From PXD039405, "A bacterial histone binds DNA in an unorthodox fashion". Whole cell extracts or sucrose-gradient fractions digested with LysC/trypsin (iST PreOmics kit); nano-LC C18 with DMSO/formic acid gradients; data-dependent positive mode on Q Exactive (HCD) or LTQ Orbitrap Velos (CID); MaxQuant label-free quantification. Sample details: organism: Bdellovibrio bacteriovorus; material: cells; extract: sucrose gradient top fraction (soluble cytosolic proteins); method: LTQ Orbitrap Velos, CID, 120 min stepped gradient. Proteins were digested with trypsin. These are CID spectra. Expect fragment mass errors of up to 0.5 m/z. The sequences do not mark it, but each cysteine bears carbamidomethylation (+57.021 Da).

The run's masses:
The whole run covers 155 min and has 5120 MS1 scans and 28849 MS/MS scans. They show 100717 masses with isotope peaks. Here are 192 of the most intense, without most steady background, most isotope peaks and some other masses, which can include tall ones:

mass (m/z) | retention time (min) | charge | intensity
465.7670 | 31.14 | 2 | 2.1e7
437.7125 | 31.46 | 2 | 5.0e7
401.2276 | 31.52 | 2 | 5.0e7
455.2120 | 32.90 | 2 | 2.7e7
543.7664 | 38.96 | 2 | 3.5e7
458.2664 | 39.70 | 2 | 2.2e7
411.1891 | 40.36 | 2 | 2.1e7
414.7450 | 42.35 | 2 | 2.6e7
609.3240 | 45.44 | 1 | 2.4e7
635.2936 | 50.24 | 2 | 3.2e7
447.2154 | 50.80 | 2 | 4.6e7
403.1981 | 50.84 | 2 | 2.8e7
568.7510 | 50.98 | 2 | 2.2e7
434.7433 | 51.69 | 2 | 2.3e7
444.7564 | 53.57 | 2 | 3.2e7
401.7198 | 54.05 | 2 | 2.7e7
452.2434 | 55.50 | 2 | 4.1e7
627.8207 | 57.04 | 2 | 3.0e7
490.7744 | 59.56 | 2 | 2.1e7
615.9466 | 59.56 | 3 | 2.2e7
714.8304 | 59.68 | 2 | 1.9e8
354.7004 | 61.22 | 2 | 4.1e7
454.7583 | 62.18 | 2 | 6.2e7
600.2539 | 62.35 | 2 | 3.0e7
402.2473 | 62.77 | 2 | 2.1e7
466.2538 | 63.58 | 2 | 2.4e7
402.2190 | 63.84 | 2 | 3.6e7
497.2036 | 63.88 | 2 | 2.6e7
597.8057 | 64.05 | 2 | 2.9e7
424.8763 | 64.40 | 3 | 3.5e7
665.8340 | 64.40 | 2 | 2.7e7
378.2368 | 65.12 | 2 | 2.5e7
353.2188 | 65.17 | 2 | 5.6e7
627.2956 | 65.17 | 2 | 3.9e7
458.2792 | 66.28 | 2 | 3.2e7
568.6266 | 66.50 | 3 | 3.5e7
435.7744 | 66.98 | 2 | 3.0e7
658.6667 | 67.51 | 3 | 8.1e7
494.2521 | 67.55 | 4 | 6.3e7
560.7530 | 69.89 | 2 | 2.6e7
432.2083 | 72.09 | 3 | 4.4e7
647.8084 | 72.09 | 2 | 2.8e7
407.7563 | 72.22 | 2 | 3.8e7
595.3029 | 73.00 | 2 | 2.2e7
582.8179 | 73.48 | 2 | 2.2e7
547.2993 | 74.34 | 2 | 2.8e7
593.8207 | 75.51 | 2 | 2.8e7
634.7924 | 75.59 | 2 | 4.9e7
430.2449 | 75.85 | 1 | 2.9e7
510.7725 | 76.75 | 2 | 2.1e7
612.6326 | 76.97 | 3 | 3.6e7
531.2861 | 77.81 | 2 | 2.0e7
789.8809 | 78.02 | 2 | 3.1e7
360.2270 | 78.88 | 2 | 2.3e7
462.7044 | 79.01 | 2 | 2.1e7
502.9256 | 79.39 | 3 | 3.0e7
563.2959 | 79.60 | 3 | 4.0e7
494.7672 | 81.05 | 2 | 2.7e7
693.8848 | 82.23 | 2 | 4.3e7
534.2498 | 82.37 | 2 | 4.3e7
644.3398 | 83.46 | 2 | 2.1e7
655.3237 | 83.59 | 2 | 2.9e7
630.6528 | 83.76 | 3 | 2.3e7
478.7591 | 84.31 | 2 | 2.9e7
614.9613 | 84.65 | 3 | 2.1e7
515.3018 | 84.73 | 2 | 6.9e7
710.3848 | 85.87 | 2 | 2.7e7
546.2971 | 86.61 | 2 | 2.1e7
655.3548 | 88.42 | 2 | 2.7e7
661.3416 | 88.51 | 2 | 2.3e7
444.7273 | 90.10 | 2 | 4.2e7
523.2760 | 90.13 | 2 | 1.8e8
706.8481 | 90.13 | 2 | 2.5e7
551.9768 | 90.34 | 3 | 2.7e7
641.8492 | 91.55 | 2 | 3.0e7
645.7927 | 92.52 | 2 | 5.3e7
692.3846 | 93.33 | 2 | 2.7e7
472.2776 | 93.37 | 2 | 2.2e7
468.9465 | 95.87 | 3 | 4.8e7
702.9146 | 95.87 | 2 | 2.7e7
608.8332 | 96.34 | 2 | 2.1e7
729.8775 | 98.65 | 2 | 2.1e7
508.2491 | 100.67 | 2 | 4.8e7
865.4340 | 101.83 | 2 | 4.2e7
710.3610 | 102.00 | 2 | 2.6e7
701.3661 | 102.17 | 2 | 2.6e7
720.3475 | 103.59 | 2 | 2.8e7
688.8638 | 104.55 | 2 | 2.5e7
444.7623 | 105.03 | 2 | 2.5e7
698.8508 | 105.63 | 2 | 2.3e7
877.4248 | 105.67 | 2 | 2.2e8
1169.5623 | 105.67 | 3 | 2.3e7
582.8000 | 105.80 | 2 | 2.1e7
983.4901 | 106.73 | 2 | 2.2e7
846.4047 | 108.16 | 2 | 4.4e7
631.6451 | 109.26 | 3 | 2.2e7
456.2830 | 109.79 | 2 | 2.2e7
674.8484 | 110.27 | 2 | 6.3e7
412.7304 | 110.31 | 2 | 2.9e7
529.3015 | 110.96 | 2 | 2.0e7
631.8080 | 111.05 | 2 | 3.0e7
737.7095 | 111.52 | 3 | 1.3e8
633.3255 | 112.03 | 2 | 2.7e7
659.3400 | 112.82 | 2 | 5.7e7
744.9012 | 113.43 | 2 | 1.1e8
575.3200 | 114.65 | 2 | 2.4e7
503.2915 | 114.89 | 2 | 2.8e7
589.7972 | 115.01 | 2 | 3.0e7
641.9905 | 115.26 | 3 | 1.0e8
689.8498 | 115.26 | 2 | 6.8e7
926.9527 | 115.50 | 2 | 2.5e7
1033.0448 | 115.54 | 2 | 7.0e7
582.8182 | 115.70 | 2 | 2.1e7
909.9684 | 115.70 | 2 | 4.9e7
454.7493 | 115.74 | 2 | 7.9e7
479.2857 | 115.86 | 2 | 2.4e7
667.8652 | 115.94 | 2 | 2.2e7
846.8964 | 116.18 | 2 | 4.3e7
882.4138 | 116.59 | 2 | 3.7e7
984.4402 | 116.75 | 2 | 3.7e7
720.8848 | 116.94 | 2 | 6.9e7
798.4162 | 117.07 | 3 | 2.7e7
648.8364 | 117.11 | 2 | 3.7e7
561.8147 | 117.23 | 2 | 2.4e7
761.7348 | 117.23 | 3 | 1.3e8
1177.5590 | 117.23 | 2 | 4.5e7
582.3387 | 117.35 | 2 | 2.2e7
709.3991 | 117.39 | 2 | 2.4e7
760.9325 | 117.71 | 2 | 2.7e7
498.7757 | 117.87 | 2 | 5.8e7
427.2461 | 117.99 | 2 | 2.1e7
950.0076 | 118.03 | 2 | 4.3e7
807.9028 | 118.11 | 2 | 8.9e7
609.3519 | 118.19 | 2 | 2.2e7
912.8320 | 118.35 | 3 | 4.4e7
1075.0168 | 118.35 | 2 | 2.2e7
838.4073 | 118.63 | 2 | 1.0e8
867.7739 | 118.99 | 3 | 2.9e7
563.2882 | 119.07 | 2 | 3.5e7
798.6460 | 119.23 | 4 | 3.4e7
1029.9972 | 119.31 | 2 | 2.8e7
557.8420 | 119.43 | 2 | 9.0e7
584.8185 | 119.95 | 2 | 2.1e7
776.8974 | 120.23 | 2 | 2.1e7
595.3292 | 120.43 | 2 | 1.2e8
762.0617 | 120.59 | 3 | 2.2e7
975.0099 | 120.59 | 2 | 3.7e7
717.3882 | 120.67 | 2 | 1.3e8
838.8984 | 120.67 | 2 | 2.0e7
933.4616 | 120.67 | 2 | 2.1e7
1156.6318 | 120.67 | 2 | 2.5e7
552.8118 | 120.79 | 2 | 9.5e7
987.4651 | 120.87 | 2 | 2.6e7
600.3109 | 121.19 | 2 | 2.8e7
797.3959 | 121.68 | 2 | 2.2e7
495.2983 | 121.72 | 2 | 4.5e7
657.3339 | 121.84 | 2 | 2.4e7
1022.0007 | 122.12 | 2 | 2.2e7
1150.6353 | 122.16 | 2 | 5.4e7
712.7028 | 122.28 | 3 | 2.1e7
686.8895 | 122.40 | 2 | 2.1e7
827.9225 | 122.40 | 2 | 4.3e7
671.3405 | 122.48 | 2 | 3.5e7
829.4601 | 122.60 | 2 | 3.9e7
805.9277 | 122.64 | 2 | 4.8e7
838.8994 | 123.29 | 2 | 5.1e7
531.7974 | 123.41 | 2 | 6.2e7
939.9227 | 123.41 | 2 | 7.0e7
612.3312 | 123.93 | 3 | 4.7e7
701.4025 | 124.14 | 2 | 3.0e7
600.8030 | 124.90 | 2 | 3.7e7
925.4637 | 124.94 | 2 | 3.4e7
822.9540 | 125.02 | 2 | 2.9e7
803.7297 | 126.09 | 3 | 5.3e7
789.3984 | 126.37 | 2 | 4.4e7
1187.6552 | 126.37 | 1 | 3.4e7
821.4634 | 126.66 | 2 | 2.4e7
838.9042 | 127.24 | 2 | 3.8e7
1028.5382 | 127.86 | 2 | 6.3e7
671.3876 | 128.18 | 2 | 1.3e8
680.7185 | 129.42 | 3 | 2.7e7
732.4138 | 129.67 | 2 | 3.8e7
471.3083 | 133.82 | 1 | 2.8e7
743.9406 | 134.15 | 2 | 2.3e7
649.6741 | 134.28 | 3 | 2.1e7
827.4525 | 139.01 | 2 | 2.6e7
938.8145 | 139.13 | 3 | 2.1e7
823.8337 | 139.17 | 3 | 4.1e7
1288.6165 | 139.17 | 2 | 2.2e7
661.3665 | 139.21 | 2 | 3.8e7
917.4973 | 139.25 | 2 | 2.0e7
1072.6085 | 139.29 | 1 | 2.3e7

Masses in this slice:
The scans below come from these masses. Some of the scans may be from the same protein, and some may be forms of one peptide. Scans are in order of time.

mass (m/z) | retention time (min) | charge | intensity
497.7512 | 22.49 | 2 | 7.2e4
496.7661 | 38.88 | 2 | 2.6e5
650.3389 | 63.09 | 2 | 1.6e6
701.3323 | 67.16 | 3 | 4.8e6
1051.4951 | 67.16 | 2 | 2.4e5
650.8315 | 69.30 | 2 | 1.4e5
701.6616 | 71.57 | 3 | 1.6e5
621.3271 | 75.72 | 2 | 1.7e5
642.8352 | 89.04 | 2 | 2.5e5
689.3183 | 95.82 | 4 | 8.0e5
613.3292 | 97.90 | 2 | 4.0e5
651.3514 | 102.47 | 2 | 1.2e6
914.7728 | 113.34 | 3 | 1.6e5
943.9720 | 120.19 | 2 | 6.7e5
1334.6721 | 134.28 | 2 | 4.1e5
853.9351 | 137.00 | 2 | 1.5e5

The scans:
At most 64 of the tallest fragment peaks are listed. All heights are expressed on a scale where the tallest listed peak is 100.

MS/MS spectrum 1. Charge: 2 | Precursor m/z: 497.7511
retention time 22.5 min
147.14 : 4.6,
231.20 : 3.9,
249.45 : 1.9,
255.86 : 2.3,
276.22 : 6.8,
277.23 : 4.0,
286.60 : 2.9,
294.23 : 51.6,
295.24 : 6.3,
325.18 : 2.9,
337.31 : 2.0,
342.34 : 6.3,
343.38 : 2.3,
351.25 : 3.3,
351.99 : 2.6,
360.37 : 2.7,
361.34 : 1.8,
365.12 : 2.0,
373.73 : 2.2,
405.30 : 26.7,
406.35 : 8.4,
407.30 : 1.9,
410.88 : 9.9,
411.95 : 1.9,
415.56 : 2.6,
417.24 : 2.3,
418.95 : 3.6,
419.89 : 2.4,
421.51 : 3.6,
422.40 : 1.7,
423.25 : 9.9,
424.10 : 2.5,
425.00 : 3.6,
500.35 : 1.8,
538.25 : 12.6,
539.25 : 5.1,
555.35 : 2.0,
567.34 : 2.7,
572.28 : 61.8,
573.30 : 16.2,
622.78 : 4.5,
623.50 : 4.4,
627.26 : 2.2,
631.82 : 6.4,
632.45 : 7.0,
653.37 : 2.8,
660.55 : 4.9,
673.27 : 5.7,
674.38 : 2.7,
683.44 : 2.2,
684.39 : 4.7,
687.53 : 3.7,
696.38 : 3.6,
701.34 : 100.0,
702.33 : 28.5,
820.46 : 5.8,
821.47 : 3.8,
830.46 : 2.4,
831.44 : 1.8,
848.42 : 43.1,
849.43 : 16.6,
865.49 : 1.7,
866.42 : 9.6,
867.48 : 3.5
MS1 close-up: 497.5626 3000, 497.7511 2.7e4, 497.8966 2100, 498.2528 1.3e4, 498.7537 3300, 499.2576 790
Labelled peaks: y1 (147.14), y2 (294.23), y4 (572.28), b3 (423.25), b5 (701.34), b6 (848.42), y2-H2O (276.22), y4-NH3 (555.35), b3-H2O (405.30), b5-NH3 (684.39), b6-H2O (830.46), a6 (820.46), b3-H2O+i (406.35), b3+i (424.10), y4+i (573.30), b5+i (702.33), b6+i (849.43)
Candidate: MYKFMFK
Posterior probability: 75%
Close rivals: none close

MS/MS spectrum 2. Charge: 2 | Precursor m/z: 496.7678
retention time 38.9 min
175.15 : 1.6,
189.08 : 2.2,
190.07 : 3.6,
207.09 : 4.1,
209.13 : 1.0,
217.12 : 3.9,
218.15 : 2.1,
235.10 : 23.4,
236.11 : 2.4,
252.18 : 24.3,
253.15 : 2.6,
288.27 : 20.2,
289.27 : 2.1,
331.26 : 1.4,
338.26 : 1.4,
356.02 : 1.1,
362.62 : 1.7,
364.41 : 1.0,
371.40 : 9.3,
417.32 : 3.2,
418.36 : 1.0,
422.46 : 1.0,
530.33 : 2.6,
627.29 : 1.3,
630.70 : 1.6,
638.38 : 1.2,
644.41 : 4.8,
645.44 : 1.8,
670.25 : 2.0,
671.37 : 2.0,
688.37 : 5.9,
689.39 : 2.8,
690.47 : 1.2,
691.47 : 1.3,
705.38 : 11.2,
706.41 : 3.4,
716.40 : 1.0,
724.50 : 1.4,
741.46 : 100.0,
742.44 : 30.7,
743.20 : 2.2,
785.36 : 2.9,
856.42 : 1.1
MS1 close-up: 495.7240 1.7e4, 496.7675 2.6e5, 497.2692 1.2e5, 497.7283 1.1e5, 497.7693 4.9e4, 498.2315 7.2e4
Labelled peaks: y1 (175.15), y2 (288.27), y3 (417.32), y4 (530.33), y5 (644.41), y6 (741.46), y6²⁺ (371.40), b2 (252.18), b6 (705.38), b2-NH3 (235.10), b6-NH3 (688.37), y3+i (418.36), y5+i (645.44), b6-NH3+i (689.39), b6+i (706.41), y6+i (742.44)
Candidate: NHPNIEIR
Posterior probability: 99%
Close rivals: none close

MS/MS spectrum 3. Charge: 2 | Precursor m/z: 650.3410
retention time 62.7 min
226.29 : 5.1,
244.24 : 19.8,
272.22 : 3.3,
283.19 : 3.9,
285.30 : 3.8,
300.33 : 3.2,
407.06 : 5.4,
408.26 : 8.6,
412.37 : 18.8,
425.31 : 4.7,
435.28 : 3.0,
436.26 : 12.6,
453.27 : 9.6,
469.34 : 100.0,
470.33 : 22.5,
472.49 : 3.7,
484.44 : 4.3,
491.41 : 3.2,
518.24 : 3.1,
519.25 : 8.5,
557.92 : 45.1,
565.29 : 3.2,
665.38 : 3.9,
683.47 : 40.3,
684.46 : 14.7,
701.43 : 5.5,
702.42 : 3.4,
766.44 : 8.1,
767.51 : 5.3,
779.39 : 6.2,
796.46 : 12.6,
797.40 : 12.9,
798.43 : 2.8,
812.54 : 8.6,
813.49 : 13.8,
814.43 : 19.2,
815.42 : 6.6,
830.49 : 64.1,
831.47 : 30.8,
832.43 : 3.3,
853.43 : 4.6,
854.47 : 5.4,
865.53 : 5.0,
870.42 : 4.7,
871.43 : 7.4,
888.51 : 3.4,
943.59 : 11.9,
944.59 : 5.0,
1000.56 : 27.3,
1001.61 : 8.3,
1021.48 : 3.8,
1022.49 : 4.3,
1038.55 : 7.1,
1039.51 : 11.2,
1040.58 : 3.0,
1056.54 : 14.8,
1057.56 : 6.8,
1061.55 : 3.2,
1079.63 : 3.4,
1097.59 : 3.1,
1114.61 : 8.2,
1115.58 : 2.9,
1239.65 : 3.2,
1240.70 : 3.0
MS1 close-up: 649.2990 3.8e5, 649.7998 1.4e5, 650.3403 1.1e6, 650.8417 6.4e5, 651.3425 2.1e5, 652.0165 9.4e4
Labelled peaks: y2 (244.24), y4 (412.37), y5 (469.34), y7 (683.47), y8 (830.49), y9 (943.59), y9²⁺ (472.49), y10 (1000.56), y11 (1114.61), y11²⁺ (557.92), b3 (300.33), b5 (470.33), b9 (888.51), b11 (1056.54), y2-H2O (226.29), y7-H2O (665.38), y8-H2O (812.54), y11-NH3 (1097.59), b3-NH3 (283.19), b5-NH3 (453.27), b7-NH3 (701.43), b8-NH3 (814.43), b9-H2O (870.42), b9-NH3 (871.43), b11-H2O (1038.55), b11-NH3 (1039.51), a3 (272.22), b8-H2O or y8-NH3 (813.49), y7+i (684.46), b8-NH3+i (815.42), y9+i (944.59), y10+i (1001.61), b11-NH3+i (1040.58), b11+i (1057.56), y11+i (1115.58)
Candidate: ANNGLM[+15.9949]TLGPAPK
Posterior probability: 99%
Close rivals: none close

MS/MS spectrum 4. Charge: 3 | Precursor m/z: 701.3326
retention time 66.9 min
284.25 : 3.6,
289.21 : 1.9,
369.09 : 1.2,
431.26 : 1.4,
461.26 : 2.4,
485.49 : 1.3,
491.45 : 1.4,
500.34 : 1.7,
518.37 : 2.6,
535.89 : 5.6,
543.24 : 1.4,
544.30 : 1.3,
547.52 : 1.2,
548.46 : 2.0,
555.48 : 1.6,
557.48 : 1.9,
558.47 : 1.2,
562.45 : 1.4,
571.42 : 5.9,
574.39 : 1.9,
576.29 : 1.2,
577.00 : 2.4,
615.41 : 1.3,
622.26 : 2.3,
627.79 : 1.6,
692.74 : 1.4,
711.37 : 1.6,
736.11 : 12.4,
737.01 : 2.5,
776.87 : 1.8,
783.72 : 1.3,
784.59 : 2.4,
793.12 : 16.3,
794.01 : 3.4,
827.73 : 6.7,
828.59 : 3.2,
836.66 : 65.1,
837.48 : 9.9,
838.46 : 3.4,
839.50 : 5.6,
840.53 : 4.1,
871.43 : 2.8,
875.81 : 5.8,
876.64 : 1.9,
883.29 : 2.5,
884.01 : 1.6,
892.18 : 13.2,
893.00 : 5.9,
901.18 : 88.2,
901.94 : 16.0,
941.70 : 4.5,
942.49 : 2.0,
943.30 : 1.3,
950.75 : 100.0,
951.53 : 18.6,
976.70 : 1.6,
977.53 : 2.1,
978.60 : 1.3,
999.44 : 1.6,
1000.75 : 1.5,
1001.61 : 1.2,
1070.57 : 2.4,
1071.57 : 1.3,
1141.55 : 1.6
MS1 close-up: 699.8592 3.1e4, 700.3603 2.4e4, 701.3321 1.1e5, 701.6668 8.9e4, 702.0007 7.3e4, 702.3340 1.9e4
Labelled peaks: y5 (461.26), y8 (871.43), y10 (1070.57), y10²⁺ (535.89), y11²⁺ (571.42), y14²⁺ (736.11), y15²⁺ (793.12), y16²⁺ (836.66), y17²⁺ (901.18), y18²⁺ (950.75), b5 (518.37), y17-H2O²⁺ (892.18), b3-H2O (284.25), y10+i (1071.57)
Candidate: TTVESNSELAAQCHLGDAAK
Posterior probability: 99%
Close rivals: none close

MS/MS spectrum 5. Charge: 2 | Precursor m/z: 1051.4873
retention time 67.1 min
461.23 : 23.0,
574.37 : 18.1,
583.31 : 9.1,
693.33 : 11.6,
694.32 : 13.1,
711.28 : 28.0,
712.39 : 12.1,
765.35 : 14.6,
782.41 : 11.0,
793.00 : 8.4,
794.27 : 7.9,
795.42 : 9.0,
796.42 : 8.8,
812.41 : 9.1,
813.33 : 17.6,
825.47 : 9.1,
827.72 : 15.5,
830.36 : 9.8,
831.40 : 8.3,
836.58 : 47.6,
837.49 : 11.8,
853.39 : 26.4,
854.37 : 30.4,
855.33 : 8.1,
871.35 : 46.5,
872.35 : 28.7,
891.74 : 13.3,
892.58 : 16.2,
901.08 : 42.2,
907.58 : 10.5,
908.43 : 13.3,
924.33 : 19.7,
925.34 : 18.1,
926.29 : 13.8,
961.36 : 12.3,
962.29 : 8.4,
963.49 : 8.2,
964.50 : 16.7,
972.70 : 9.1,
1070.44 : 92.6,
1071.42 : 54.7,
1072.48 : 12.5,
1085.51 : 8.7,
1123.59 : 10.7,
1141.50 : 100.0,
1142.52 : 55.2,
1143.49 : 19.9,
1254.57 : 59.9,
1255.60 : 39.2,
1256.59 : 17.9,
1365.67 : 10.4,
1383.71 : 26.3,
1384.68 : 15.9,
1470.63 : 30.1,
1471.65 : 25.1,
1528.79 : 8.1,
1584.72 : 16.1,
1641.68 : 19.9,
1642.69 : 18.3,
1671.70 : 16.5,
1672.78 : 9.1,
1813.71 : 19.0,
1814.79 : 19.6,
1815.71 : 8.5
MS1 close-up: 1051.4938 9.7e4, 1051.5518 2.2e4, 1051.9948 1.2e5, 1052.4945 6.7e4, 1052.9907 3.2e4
Same neutral mass as scan 4, at another charge and at about the same time. Recurring here: that scan's y5, y8, y10, y15²⁺, y16²⁺ and y17²⁺.
Labelled peaks: y5 (461.23), y6 (574.37), y7 (711.28), y8 (871.35), y10 (1070.44), y11 (1141.50), y12 (1254.57), y13 (1383.71), y14 (1470.63), y15 (1584.72), y15²⁺ (793.00), y16 (1671.70), y16²⁺ (836.58), y17²⁺ (901.08), b9 (961.36), b15 (1641.68), b17 (1813.71), b17²⁺ (907.58), y7-H2O (693.33), y7-NH3 (694.32), y8-H2O (853.39), y8-NH3 (854.37), b8-H2O (830.36), b11-H2O (1085.51), y7+i (712.39), y8-NH3+i (855.33), y8+i (872.35), b9+i (962.29), y10+i (1071.42), y11+i (1142.52), y12+i (1255.60), y13+i (1384.68), y14+i (1471.65), b15+i (1642.69), y16+i (1672.78), b17+i (1814.79)
Candidate: TTVESNSELAAQCHLGDAAK
Posterior probability: 90%
Close rivals: none close

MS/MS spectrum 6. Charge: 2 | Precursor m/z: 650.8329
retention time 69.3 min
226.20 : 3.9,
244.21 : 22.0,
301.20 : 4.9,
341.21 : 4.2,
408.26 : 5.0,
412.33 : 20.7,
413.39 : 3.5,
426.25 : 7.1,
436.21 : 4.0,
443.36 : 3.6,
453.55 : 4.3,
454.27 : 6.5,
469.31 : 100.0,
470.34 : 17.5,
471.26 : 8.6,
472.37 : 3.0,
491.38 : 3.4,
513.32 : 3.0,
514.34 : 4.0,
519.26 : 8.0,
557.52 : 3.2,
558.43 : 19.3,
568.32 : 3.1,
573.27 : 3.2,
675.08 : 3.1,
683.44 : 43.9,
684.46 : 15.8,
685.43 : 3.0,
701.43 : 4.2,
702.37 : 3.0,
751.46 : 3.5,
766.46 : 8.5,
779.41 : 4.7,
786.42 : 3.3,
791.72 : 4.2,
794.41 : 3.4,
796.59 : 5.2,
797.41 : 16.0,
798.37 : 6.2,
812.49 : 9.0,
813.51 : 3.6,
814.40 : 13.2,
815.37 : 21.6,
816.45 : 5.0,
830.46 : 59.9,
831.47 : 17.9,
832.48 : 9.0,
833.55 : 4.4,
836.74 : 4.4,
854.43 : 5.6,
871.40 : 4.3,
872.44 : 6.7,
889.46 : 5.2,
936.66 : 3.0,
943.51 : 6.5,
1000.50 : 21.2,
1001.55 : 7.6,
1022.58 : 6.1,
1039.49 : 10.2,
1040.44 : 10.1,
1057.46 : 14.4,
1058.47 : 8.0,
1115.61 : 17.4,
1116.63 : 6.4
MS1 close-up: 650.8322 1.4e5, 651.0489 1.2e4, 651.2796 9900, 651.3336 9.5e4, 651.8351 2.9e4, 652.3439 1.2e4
Relative to scan 3, the neutral mass is about 0.98 Da heavier. The peaks in common include scan 3's y2, y4, y5, y7, y8, y9 and y10.
Labelled peaks: y2 (244.21), y4 (412.33), y5 (469.31), y7 (683.44), y8 (830.46), y9 (943.51), y10 (1000.50), y11 (1115.61), y11²⁺ (558.43), b3 (301.20), b5 (471.26), b9 (889.46), b11 (1057.46), y2-H2O (226.20), y8-H2O (812.49), b4-NH3 (341.21), b5-NH3 (454.27), b8-H2O (814.40), b8-NH3 (815.37), b9-H2O (871.40), b9-NH3 (872.44), b11-H2O (1039.49), y4+i (413.39), y5+i (470.34), y7+i (684.46), b8-NH3+i (816.45), y8+i (831.47), y10+i (1001.55), b11+i (1058.47), y11+i (1116.63)
Candidate: ANN[+0.9840]GLM[+15.9949]TLGPAPK
Posterior probability: 98%
Close rivals: none close

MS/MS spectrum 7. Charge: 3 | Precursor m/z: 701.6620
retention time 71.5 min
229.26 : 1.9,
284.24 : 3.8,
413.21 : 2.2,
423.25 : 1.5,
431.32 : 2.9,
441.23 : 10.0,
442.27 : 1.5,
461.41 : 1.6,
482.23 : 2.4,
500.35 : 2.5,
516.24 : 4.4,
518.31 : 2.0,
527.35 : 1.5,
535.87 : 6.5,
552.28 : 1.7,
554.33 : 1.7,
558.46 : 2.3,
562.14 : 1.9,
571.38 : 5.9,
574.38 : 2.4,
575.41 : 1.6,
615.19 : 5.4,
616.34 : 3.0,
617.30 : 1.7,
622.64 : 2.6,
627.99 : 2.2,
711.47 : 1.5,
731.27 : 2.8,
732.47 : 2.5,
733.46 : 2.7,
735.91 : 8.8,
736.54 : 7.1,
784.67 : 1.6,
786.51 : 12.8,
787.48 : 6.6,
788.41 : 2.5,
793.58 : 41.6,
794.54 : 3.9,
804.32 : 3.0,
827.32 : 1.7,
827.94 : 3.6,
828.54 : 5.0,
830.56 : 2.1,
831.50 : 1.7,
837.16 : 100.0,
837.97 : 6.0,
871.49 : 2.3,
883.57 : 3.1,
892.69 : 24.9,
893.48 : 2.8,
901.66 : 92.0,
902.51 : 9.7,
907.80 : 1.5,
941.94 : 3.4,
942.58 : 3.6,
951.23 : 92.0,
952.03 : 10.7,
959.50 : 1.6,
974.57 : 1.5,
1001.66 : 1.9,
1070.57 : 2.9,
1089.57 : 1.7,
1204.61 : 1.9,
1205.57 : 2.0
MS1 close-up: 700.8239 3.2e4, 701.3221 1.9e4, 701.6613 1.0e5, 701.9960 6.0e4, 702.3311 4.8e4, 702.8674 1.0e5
Relative to scan 4, the neutral mass is about 0.99 Da heavier. Shared peaks include scan 4's y8, y10, y10²⁺, y11²⁺, y14²⁺, y15²⁺, y17²⁺ and y18²⁺.
Labelled peaks: y6 (574.38), y8 (871.49), y10 (1070.57), y10²⁺ (535.87), y11²⁺ (571.38), y12²⁺ (627.99), y14²⁺ (735.91), y15²⁺ (793.58), y16²⁺ (837.16), y17²⁺ (901.66), y18²⁺ (951.23), b4 (431.32), b5 (518.31), y17-H2O²⁺ (892.69), b3-H2O (284.24), b6-H2O (615.19)
Candidate: TTVESN[+0.9840]SELAAQCHLGDAAK
Posterior probability: 98%
Close rivals: none close

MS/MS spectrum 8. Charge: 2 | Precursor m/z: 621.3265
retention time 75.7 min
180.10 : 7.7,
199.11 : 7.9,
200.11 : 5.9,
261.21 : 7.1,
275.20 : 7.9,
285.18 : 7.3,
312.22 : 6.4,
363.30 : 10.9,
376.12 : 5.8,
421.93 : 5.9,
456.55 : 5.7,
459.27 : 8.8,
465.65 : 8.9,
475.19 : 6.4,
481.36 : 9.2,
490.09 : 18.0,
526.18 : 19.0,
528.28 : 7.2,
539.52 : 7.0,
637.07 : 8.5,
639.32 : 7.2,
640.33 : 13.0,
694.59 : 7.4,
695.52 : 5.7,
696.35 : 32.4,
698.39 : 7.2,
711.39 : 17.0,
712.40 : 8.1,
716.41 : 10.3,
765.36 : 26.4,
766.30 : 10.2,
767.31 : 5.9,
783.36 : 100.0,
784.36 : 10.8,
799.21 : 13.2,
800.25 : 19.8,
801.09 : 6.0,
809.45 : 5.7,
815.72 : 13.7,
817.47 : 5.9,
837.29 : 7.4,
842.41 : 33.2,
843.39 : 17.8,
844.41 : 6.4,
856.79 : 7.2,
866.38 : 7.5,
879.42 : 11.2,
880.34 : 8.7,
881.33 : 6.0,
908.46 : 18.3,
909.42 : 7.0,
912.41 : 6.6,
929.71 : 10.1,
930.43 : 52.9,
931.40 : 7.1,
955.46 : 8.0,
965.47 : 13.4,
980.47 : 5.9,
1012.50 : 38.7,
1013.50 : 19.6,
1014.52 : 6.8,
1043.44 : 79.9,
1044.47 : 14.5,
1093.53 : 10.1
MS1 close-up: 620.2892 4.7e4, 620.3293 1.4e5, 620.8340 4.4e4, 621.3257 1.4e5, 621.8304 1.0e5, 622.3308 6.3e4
Labelled peaks: y3 (363.30), y4 (526.18), y5 (639.32), y6 (696.35), y7 (783.36), y8 (930.43), y8²⁺ (465.65), y9 (1043.44), b2 (199.11), b3 (312.22), b4 (459.27), b7 (716.41), b8 (879.42), b9 (980.47), y7-H2O (765.36), y8-H2O (912.41), b5-H2O (528.28), b7-H2O (698.39), y7+i (784.36), y8+i (931.40), y9+i (1044.47)
Candidate: VVLM[+15.9949]SGIYTDK
Posterior probability: 99%
Close rivals: none close

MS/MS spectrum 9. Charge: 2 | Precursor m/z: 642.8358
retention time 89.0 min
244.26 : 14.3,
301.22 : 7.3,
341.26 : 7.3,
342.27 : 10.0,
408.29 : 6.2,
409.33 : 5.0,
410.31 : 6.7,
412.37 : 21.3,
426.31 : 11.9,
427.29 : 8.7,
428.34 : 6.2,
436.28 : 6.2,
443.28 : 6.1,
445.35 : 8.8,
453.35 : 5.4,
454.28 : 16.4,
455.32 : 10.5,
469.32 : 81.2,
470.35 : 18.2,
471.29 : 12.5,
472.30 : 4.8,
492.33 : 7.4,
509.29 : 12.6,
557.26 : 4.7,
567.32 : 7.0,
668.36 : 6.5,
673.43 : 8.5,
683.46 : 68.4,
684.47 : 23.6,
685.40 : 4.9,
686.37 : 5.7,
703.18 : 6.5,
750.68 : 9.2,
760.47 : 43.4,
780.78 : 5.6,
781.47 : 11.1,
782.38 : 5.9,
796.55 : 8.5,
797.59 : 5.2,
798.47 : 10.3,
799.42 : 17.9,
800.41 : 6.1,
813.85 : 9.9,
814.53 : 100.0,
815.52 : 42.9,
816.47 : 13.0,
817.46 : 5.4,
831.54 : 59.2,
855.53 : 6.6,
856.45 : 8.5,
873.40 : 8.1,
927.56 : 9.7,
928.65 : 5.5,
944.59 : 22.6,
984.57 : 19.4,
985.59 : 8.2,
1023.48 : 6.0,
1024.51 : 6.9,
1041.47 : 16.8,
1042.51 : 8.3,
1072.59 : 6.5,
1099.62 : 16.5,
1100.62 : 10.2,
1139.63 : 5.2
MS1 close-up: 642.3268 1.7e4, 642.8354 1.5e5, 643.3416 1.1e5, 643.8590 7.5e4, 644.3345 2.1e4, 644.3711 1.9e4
Against scan 6, the neutral mass is about 15.99 Da lighter. Recurring here: that scan's b3, b5, y2, y4, y5 and y7. Shifted by that mass: scan 6's b9 to 873.40, b11 to 1041.47, y8 to 814.53, y9 to 927.56, y10 to 984.57.
Labelled peaks: y2 (244.26), y4 (412.37), y5 (469.32), y7 (683.46), y7²⁺ (342.27), y8 (814.53), y9 (927.56), y10 (984.57), y11 (1099.62), b3 (301.22), b5 (471.29), b8 (816.47), b9 (873.40), b11 (1041.47), y8-H2O (796.55), b4-NH3 (341.26), b5-H2O (453.35), b5-NH3 (454.28), b7-NH3 (686.37), b8-H2O (798.47), b8-NH3 (799.42), b9-H2O (855.53), b9-NH3 (856.45), b11-H2O (1023.48), b11-NH3 (1024.51), a5 (443.28), y5+i (470.35), b5+i (472.30), y7+i (684.47), y8-H2O+i (797.59), b8-NH3+i (800.41), y8+i (815.52), b8+i (817.46), y9+i (928.65), y10+i (985.59), b11+i (1042.51), y11+i (1100.62)
Candidate: ANN[+0.9840]GLMTLGPAPK
Posterior probability: 95%
Close rivals: none close

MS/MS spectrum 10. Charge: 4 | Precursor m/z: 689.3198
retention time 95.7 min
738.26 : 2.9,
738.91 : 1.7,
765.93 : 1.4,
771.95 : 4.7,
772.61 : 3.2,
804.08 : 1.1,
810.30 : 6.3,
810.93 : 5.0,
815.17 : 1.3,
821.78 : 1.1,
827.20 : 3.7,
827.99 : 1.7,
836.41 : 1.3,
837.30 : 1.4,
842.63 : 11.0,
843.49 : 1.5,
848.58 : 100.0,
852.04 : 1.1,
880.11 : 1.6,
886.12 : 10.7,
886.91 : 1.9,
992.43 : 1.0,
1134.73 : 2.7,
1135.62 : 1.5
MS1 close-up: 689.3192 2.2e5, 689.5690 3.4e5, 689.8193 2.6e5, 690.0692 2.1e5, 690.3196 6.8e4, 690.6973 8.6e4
Labelled peaks: no ion series assigned
Candidate: unknown

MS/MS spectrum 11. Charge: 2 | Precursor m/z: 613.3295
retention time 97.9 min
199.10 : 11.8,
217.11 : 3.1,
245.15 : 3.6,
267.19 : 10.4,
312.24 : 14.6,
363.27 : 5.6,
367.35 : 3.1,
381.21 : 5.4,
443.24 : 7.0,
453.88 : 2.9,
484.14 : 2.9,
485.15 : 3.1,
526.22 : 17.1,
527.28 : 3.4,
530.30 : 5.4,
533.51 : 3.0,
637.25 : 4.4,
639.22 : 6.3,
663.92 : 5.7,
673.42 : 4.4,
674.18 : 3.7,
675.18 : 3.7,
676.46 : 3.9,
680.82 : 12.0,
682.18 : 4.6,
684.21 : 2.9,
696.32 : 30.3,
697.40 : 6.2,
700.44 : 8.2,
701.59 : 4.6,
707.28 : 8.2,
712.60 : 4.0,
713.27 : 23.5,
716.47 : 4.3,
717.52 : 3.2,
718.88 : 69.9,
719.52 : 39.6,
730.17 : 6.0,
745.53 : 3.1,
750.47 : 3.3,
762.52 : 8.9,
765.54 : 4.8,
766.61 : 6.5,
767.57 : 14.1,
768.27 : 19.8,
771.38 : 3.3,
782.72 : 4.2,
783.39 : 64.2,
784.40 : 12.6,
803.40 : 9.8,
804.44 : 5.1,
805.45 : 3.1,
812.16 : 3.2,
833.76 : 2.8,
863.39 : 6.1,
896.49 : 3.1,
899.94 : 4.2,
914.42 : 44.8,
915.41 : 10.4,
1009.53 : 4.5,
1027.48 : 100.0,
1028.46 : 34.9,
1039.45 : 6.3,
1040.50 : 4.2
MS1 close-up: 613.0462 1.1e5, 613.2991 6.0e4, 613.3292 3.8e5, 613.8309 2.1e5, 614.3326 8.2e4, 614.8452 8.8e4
Against scan 8, the neutral mass is about 15.99 Da lighter. The peaks in common include scan 8's b2, b3, y3, y4, y5, y6 and y7. Shifted by that mass: scan 8's b4 to 443.24, b7 to 700.44, b8 to 863.39, y8 to 914.42, y9 to 1027.48.
Labelled peaks: y3 (363.27), y4 (526.22), y5 (639.22), y6 (696.32), y7 (783.39), y8 (914.42), y9 (1027.48), b2 (199.10), b3 (312.24), b4 (443.24), b5 (530.30), b7 (700.44), b8 (863.39), y2-NH3 (245.15), y9-H2O (1009.53), y4+i (527.28), y6+i (697.40), b7+i (701.59), y7+i (784.40), y8+i (915.41), y9+i (1028.46)
Candidate: VVLMSGIYTDK
Posterior probability: 99%
Close rivals: none close

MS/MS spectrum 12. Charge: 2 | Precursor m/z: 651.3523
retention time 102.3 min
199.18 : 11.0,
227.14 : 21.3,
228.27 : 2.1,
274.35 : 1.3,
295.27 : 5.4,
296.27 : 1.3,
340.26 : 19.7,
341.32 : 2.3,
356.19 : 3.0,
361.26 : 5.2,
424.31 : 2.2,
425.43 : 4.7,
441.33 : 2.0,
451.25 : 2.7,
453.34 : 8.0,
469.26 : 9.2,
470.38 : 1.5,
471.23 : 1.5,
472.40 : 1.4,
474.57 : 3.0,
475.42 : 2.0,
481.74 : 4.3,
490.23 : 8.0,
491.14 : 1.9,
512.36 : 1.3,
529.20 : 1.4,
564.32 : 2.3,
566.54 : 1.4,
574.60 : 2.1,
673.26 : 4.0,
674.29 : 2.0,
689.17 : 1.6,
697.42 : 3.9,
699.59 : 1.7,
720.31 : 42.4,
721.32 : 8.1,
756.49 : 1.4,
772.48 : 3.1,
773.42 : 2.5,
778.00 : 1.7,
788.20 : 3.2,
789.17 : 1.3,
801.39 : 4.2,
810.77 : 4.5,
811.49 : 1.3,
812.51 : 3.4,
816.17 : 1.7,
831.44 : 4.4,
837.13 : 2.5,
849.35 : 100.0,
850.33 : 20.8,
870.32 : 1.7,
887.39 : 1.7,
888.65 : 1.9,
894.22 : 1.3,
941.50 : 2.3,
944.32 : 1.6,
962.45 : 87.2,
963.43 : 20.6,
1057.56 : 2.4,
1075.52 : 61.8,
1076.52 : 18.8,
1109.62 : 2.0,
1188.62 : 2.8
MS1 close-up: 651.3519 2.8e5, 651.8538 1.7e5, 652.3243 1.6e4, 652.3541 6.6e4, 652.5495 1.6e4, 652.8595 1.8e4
Labelled peaks: y3 (361.26), y4 (490.23), y6 (720.31), y7 (849.35), y8 (962.45), y8²⁺ (481.74), y9 (1075.52), y10 (1188.62), b2 (227.14), b3 (340.26), b4 (453.34), b6 (697.42), b7 (812.51), b8 (941.50), y7-H2O (831.44), y9-H2O (1057.56), b5-H2O (564.32), a2 (199.18), y4+i (491.14), y6+i (721.32), y7+i (850.33), y8+i (963.43), y9+i (1076.52)
Candidate: ILILEDDESVR
Posterior probability: 99%
Close rivals: none close

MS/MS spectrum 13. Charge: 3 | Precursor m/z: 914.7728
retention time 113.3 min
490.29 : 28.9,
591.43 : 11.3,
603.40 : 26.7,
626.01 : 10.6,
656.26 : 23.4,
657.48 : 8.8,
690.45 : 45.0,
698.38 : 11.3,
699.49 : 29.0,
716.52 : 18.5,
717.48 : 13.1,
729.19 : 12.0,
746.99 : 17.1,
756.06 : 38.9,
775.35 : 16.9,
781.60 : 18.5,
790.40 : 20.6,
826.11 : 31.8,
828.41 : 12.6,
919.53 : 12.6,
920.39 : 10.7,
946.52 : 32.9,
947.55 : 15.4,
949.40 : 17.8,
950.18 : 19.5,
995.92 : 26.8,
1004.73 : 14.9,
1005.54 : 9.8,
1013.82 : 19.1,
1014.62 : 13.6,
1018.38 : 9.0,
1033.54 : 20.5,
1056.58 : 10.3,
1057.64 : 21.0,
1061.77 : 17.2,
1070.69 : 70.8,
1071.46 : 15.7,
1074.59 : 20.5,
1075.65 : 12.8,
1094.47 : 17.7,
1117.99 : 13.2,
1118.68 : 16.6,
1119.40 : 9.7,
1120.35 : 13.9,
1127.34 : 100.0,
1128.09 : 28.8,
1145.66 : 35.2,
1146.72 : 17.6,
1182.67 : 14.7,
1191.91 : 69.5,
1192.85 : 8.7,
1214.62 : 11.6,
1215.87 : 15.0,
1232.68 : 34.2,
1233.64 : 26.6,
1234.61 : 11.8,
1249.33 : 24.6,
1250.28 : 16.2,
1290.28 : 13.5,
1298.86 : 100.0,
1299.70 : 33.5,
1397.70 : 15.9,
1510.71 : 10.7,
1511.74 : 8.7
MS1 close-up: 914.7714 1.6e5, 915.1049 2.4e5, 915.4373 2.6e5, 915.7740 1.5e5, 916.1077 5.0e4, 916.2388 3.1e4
Labelled peaks: y4 (490.29), y5 (603.40), y6 (716.52), y8 (946.52), y9 (1074.59), y10 (1145.66), y11 (1232.68), y14²⁺ (781.60), b10 (1094.47), b11²⁺ (591.43), b13 (1397.70), b13²⁺ (699.49), b14 (1510.71), b14²⁺ (756.06), b18²⁺ (949.40), b20²⁺ (1070.69), b21²⁺ (1127.34), b22²⁺ (1191.91), b23²⁺ (1249.33), b24²⁺ (1298.86), y9-H2O (1056.58), y11-H2O (1214.62), b12-H2O²⁺ (626.01), b13-H2O²⁺ (690.45), b14-H2O²⁺ (746.99), b15-H2O²⁺ (790.40), b16-H2O²⁺ (826.11), b22-H2O²⁺ (1182.67), y8+i (947.55), y9+i (1075.65), y10+i (1146.72), y11+i (1233.64), b14+i (1511.74)
Candidate: RGAEYTSEEASSEISAQTEIIEDVK
Posterior probability: 99%
Close rivals: none close

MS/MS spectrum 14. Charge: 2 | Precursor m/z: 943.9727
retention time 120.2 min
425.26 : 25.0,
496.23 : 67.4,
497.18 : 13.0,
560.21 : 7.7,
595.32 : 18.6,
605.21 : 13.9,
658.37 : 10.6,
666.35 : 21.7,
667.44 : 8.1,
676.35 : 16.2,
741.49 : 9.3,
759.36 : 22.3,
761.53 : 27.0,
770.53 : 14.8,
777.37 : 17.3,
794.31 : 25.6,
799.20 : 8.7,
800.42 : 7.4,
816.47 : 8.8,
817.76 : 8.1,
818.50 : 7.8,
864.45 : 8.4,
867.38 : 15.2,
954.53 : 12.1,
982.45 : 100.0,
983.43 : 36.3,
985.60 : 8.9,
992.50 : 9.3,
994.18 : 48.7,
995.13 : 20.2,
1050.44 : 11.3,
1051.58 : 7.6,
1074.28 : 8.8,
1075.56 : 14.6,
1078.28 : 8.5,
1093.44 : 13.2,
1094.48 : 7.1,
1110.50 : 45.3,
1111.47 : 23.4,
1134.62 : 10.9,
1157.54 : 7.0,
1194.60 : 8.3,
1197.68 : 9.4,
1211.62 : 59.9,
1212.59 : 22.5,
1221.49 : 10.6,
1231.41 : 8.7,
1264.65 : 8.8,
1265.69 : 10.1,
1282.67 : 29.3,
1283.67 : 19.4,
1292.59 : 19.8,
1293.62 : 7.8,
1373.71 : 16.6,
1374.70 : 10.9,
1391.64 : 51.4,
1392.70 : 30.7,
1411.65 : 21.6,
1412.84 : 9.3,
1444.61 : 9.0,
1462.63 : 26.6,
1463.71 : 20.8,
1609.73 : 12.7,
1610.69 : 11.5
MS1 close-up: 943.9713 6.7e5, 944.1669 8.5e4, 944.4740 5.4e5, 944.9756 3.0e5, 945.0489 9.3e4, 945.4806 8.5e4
Labelled peaks: y3 (425.26), y4 (496.23), y5 (595.32), y6 (666.35), y7 (794.31), y9 (982.45), y10 (1110.50), y11 (1211.62), y12 (1282.67), y13 (1411.65), y14²⁺ (770.53), b5 (605.21), b6 (676.35), b7 (777.37), b9 (992.50), b10 (1093.44), b11 (1221.49), b12 (1292.59), b13 (1391.64), b14 (1462.63), b15 (1609.73), y11-NH3 (1194.60), y12-H2O (1264.65), b6-H2O (658.37), b7-H2O (759.36), b10-H2O (1075.56), b13-H2O (1373.71), b14-H2O (1444.61), y4+i (497.18), y6+i (667.44), y9+i (983.43), b10+i (1094.48), y10+i (1111.47), y11+i (1212.59), y12+i (1283.67), b12+i (1293.62), b13-H2O+i (1374.70), b13+i (1392.70), y13+i (1412.84), b14+i (1463.71), b15+i (1610.69)
Candidate: SFIQEATQSTQAVAFMK
Posterior probability: 99%
Close rivals: none close

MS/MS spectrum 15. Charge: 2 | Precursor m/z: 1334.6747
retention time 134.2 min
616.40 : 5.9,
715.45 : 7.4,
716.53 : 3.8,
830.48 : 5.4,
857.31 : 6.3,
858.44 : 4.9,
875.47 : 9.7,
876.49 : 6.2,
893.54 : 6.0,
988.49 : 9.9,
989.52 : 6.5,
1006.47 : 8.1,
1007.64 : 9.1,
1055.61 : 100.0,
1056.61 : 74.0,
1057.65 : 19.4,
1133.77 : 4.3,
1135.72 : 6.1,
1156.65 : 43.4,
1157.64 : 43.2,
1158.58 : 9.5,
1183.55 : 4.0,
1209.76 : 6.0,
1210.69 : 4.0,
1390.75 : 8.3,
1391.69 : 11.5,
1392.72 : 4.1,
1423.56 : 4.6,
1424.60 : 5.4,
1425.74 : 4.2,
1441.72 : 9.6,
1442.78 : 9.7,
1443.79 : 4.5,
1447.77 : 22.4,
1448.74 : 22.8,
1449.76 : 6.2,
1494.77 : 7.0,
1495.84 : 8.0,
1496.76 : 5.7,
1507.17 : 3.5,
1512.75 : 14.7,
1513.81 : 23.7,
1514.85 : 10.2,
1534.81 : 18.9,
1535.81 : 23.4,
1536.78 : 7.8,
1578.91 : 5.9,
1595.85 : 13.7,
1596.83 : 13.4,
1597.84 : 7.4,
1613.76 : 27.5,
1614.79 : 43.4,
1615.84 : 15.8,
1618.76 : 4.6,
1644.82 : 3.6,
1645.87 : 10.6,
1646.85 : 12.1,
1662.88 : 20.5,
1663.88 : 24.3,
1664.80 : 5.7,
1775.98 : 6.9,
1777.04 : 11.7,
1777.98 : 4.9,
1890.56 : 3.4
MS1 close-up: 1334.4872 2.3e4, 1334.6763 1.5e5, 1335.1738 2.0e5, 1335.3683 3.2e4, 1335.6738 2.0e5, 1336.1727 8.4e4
Labelled peaks: y5 (616.40), y6 (715.45), y7 (830.48), y9 (1055.61), y10 (1156.65), y12 (1390.75), y13 (1447.77), y14 (1534.81), y15 (1662.88), y16 (1775.98), b8 (893.54), b9 (1006.47), b13 (1441.72), b14 (1512.75), b15 (1613.76), y11-H2O (1209.76), y15-H2O (1644.82), y15-NH3 (1645.87), b8-H2O (875.47), b9-H2O (988.49), b14-H2O (1494.77), b14-NH3 (1495.84), b15-H2O (1595.85), y6+i (716.53), y9+i (1056.61), b13+i (1442.78), y13+i (1448.74), b14-NH3+i (1496.76), y15-NH3+i (1646.85), y15+i (1663.88)
Candidate: TTFLGEMLIQSGYATPQDVQEALR
Posterior probability: 90%
Close rivals: none close

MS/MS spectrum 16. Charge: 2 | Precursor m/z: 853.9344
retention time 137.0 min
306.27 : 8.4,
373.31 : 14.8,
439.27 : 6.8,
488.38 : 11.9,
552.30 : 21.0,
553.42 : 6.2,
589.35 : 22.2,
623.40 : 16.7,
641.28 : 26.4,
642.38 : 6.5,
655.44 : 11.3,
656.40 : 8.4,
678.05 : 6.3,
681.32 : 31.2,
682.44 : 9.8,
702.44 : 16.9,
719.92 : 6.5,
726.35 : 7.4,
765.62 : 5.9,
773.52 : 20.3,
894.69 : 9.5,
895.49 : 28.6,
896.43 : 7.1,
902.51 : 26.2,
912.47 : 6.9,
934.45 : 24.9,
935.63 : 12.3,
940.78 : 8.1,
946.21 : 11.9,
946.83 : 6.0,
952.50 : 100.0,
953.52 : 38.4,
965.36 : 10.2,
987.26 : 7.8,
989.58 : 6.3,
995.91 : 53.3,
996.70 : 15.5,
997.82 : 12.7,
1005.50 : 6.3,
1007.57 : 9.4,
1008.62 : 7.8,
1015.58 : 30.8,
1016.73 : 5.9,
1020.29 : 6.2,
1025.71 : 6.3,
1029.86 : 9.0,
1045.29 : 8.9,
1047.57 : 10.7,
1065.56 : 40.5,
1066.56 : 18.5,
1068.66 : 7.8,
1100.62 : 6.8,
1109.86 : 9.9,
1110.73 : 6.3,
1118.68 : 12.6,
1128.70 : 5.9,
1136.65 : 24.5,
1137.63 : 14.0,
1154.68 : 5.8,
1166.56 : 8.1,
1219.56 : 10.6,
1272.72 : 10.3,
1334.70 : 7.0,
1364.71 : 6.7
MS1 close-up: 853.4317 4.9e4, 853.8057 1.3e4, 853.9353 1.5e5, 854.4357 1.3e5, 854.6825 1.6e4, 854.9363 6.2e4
Labelled peaks: y3 (373.31), y4 (488.38), y5 (589.35), y6 (702.44), y7 (773.52), y8 (902.51), y9 (1015.58), y10 (1128.70), y12 (1272.72), b9 (934.45), b10 (1005.50), b11 (1118.68), b12 (1219.56), b13 (1334.70), b11-H2O (1100.62), b9+i (935.63), y9+i (1016.73)
Candidate: ESAFGSLLEAITDPTR
Posterior probability: 99%
Close rivals: none close

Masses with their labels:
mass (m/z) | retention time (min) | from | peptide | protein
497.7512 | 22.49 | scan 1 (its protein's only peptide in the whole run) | MYKFMFK (uncertain) | Uncharacterized protein (A0AAQ1NW37), if the peptide is right (rests on one peptide)
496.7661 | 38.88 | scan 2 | NHPNIEIR | trmFO
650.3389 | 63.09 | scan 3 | ANNGLM[+15.9949]TLGPAPK | Uncharacterized protein (Q6MRC7)
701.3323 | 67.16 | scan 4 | TTVESNSELAAQCHLGDAAK | Uncharacterized protein (Q6MRC7)
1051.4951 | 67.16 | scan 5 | TTVESNSELAAQCHLGDAAK | Uncharacterized protein (Q6MRC7)
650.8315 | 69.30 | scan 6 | ANN[+0.9840]GLM[+15.9949]TLGPAPK | Uncharacterized protein (Q6MRC7)
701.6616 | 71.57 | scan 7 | TTVESN[+0.9840]SELAAQCHLGDAAK | Uncharacterized protein (Q6MRC7)
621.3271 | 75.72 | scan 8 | VVLM[+15.9949]SGIYTDK | Two-component response regulator (Q6MKI8)
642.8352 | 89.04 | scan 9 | ANN[+0.9840]GLMTLGPAPK | Uncharacterized protein (Q6MRC7)
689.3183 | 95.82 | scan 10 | unlabelled | -
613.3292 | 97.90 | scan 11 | VVLMSGIYTDK | Two-component response regulator (Q6MKI8)
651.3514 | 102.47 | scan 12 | ILILEDDESVR | Two-component response regulator (Q6MKI8)
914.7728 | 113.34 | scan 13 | RGAEYTSEEASSEISAQTEIIEDVK | Uncharacterized protein (Q6MRC7)
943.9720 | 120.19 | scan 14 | SFIQEATQSTQAVAFMK | Two-component response regulator (Q6MKI8)
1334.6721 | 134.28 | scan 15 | TTFLGEMLIQSGYATPQDVQEALR | Two-component response regulator (Q6MKI8)
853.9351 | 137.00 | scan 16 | ESAFGSLLEAITDPTR | trmFO

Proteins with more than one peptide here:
- Scans 2 and 16: 2 peptides of Methylenetetrahydrofolate--tRNA-(uracil-5-)-methyltransferase TrmFO (trmFO, Q6MHW5). These scans cover residues 116-123 and 381-396 of its 440 residues.
- Scans 3, 4, 5, 6, 7, 9 and 13: 3 peptides of Uncharacterized protein (Bd0161, Q6MRC7). These scans cover residues 412-469 of its 485 residues.
- Scans 8, 11, 12, 14 and 15: 4 peptides of Two-component response regulator (Bd2402, Q6MKI8). These scans cover residues 8-18, 83-110 and 212-235 of its 642 residues.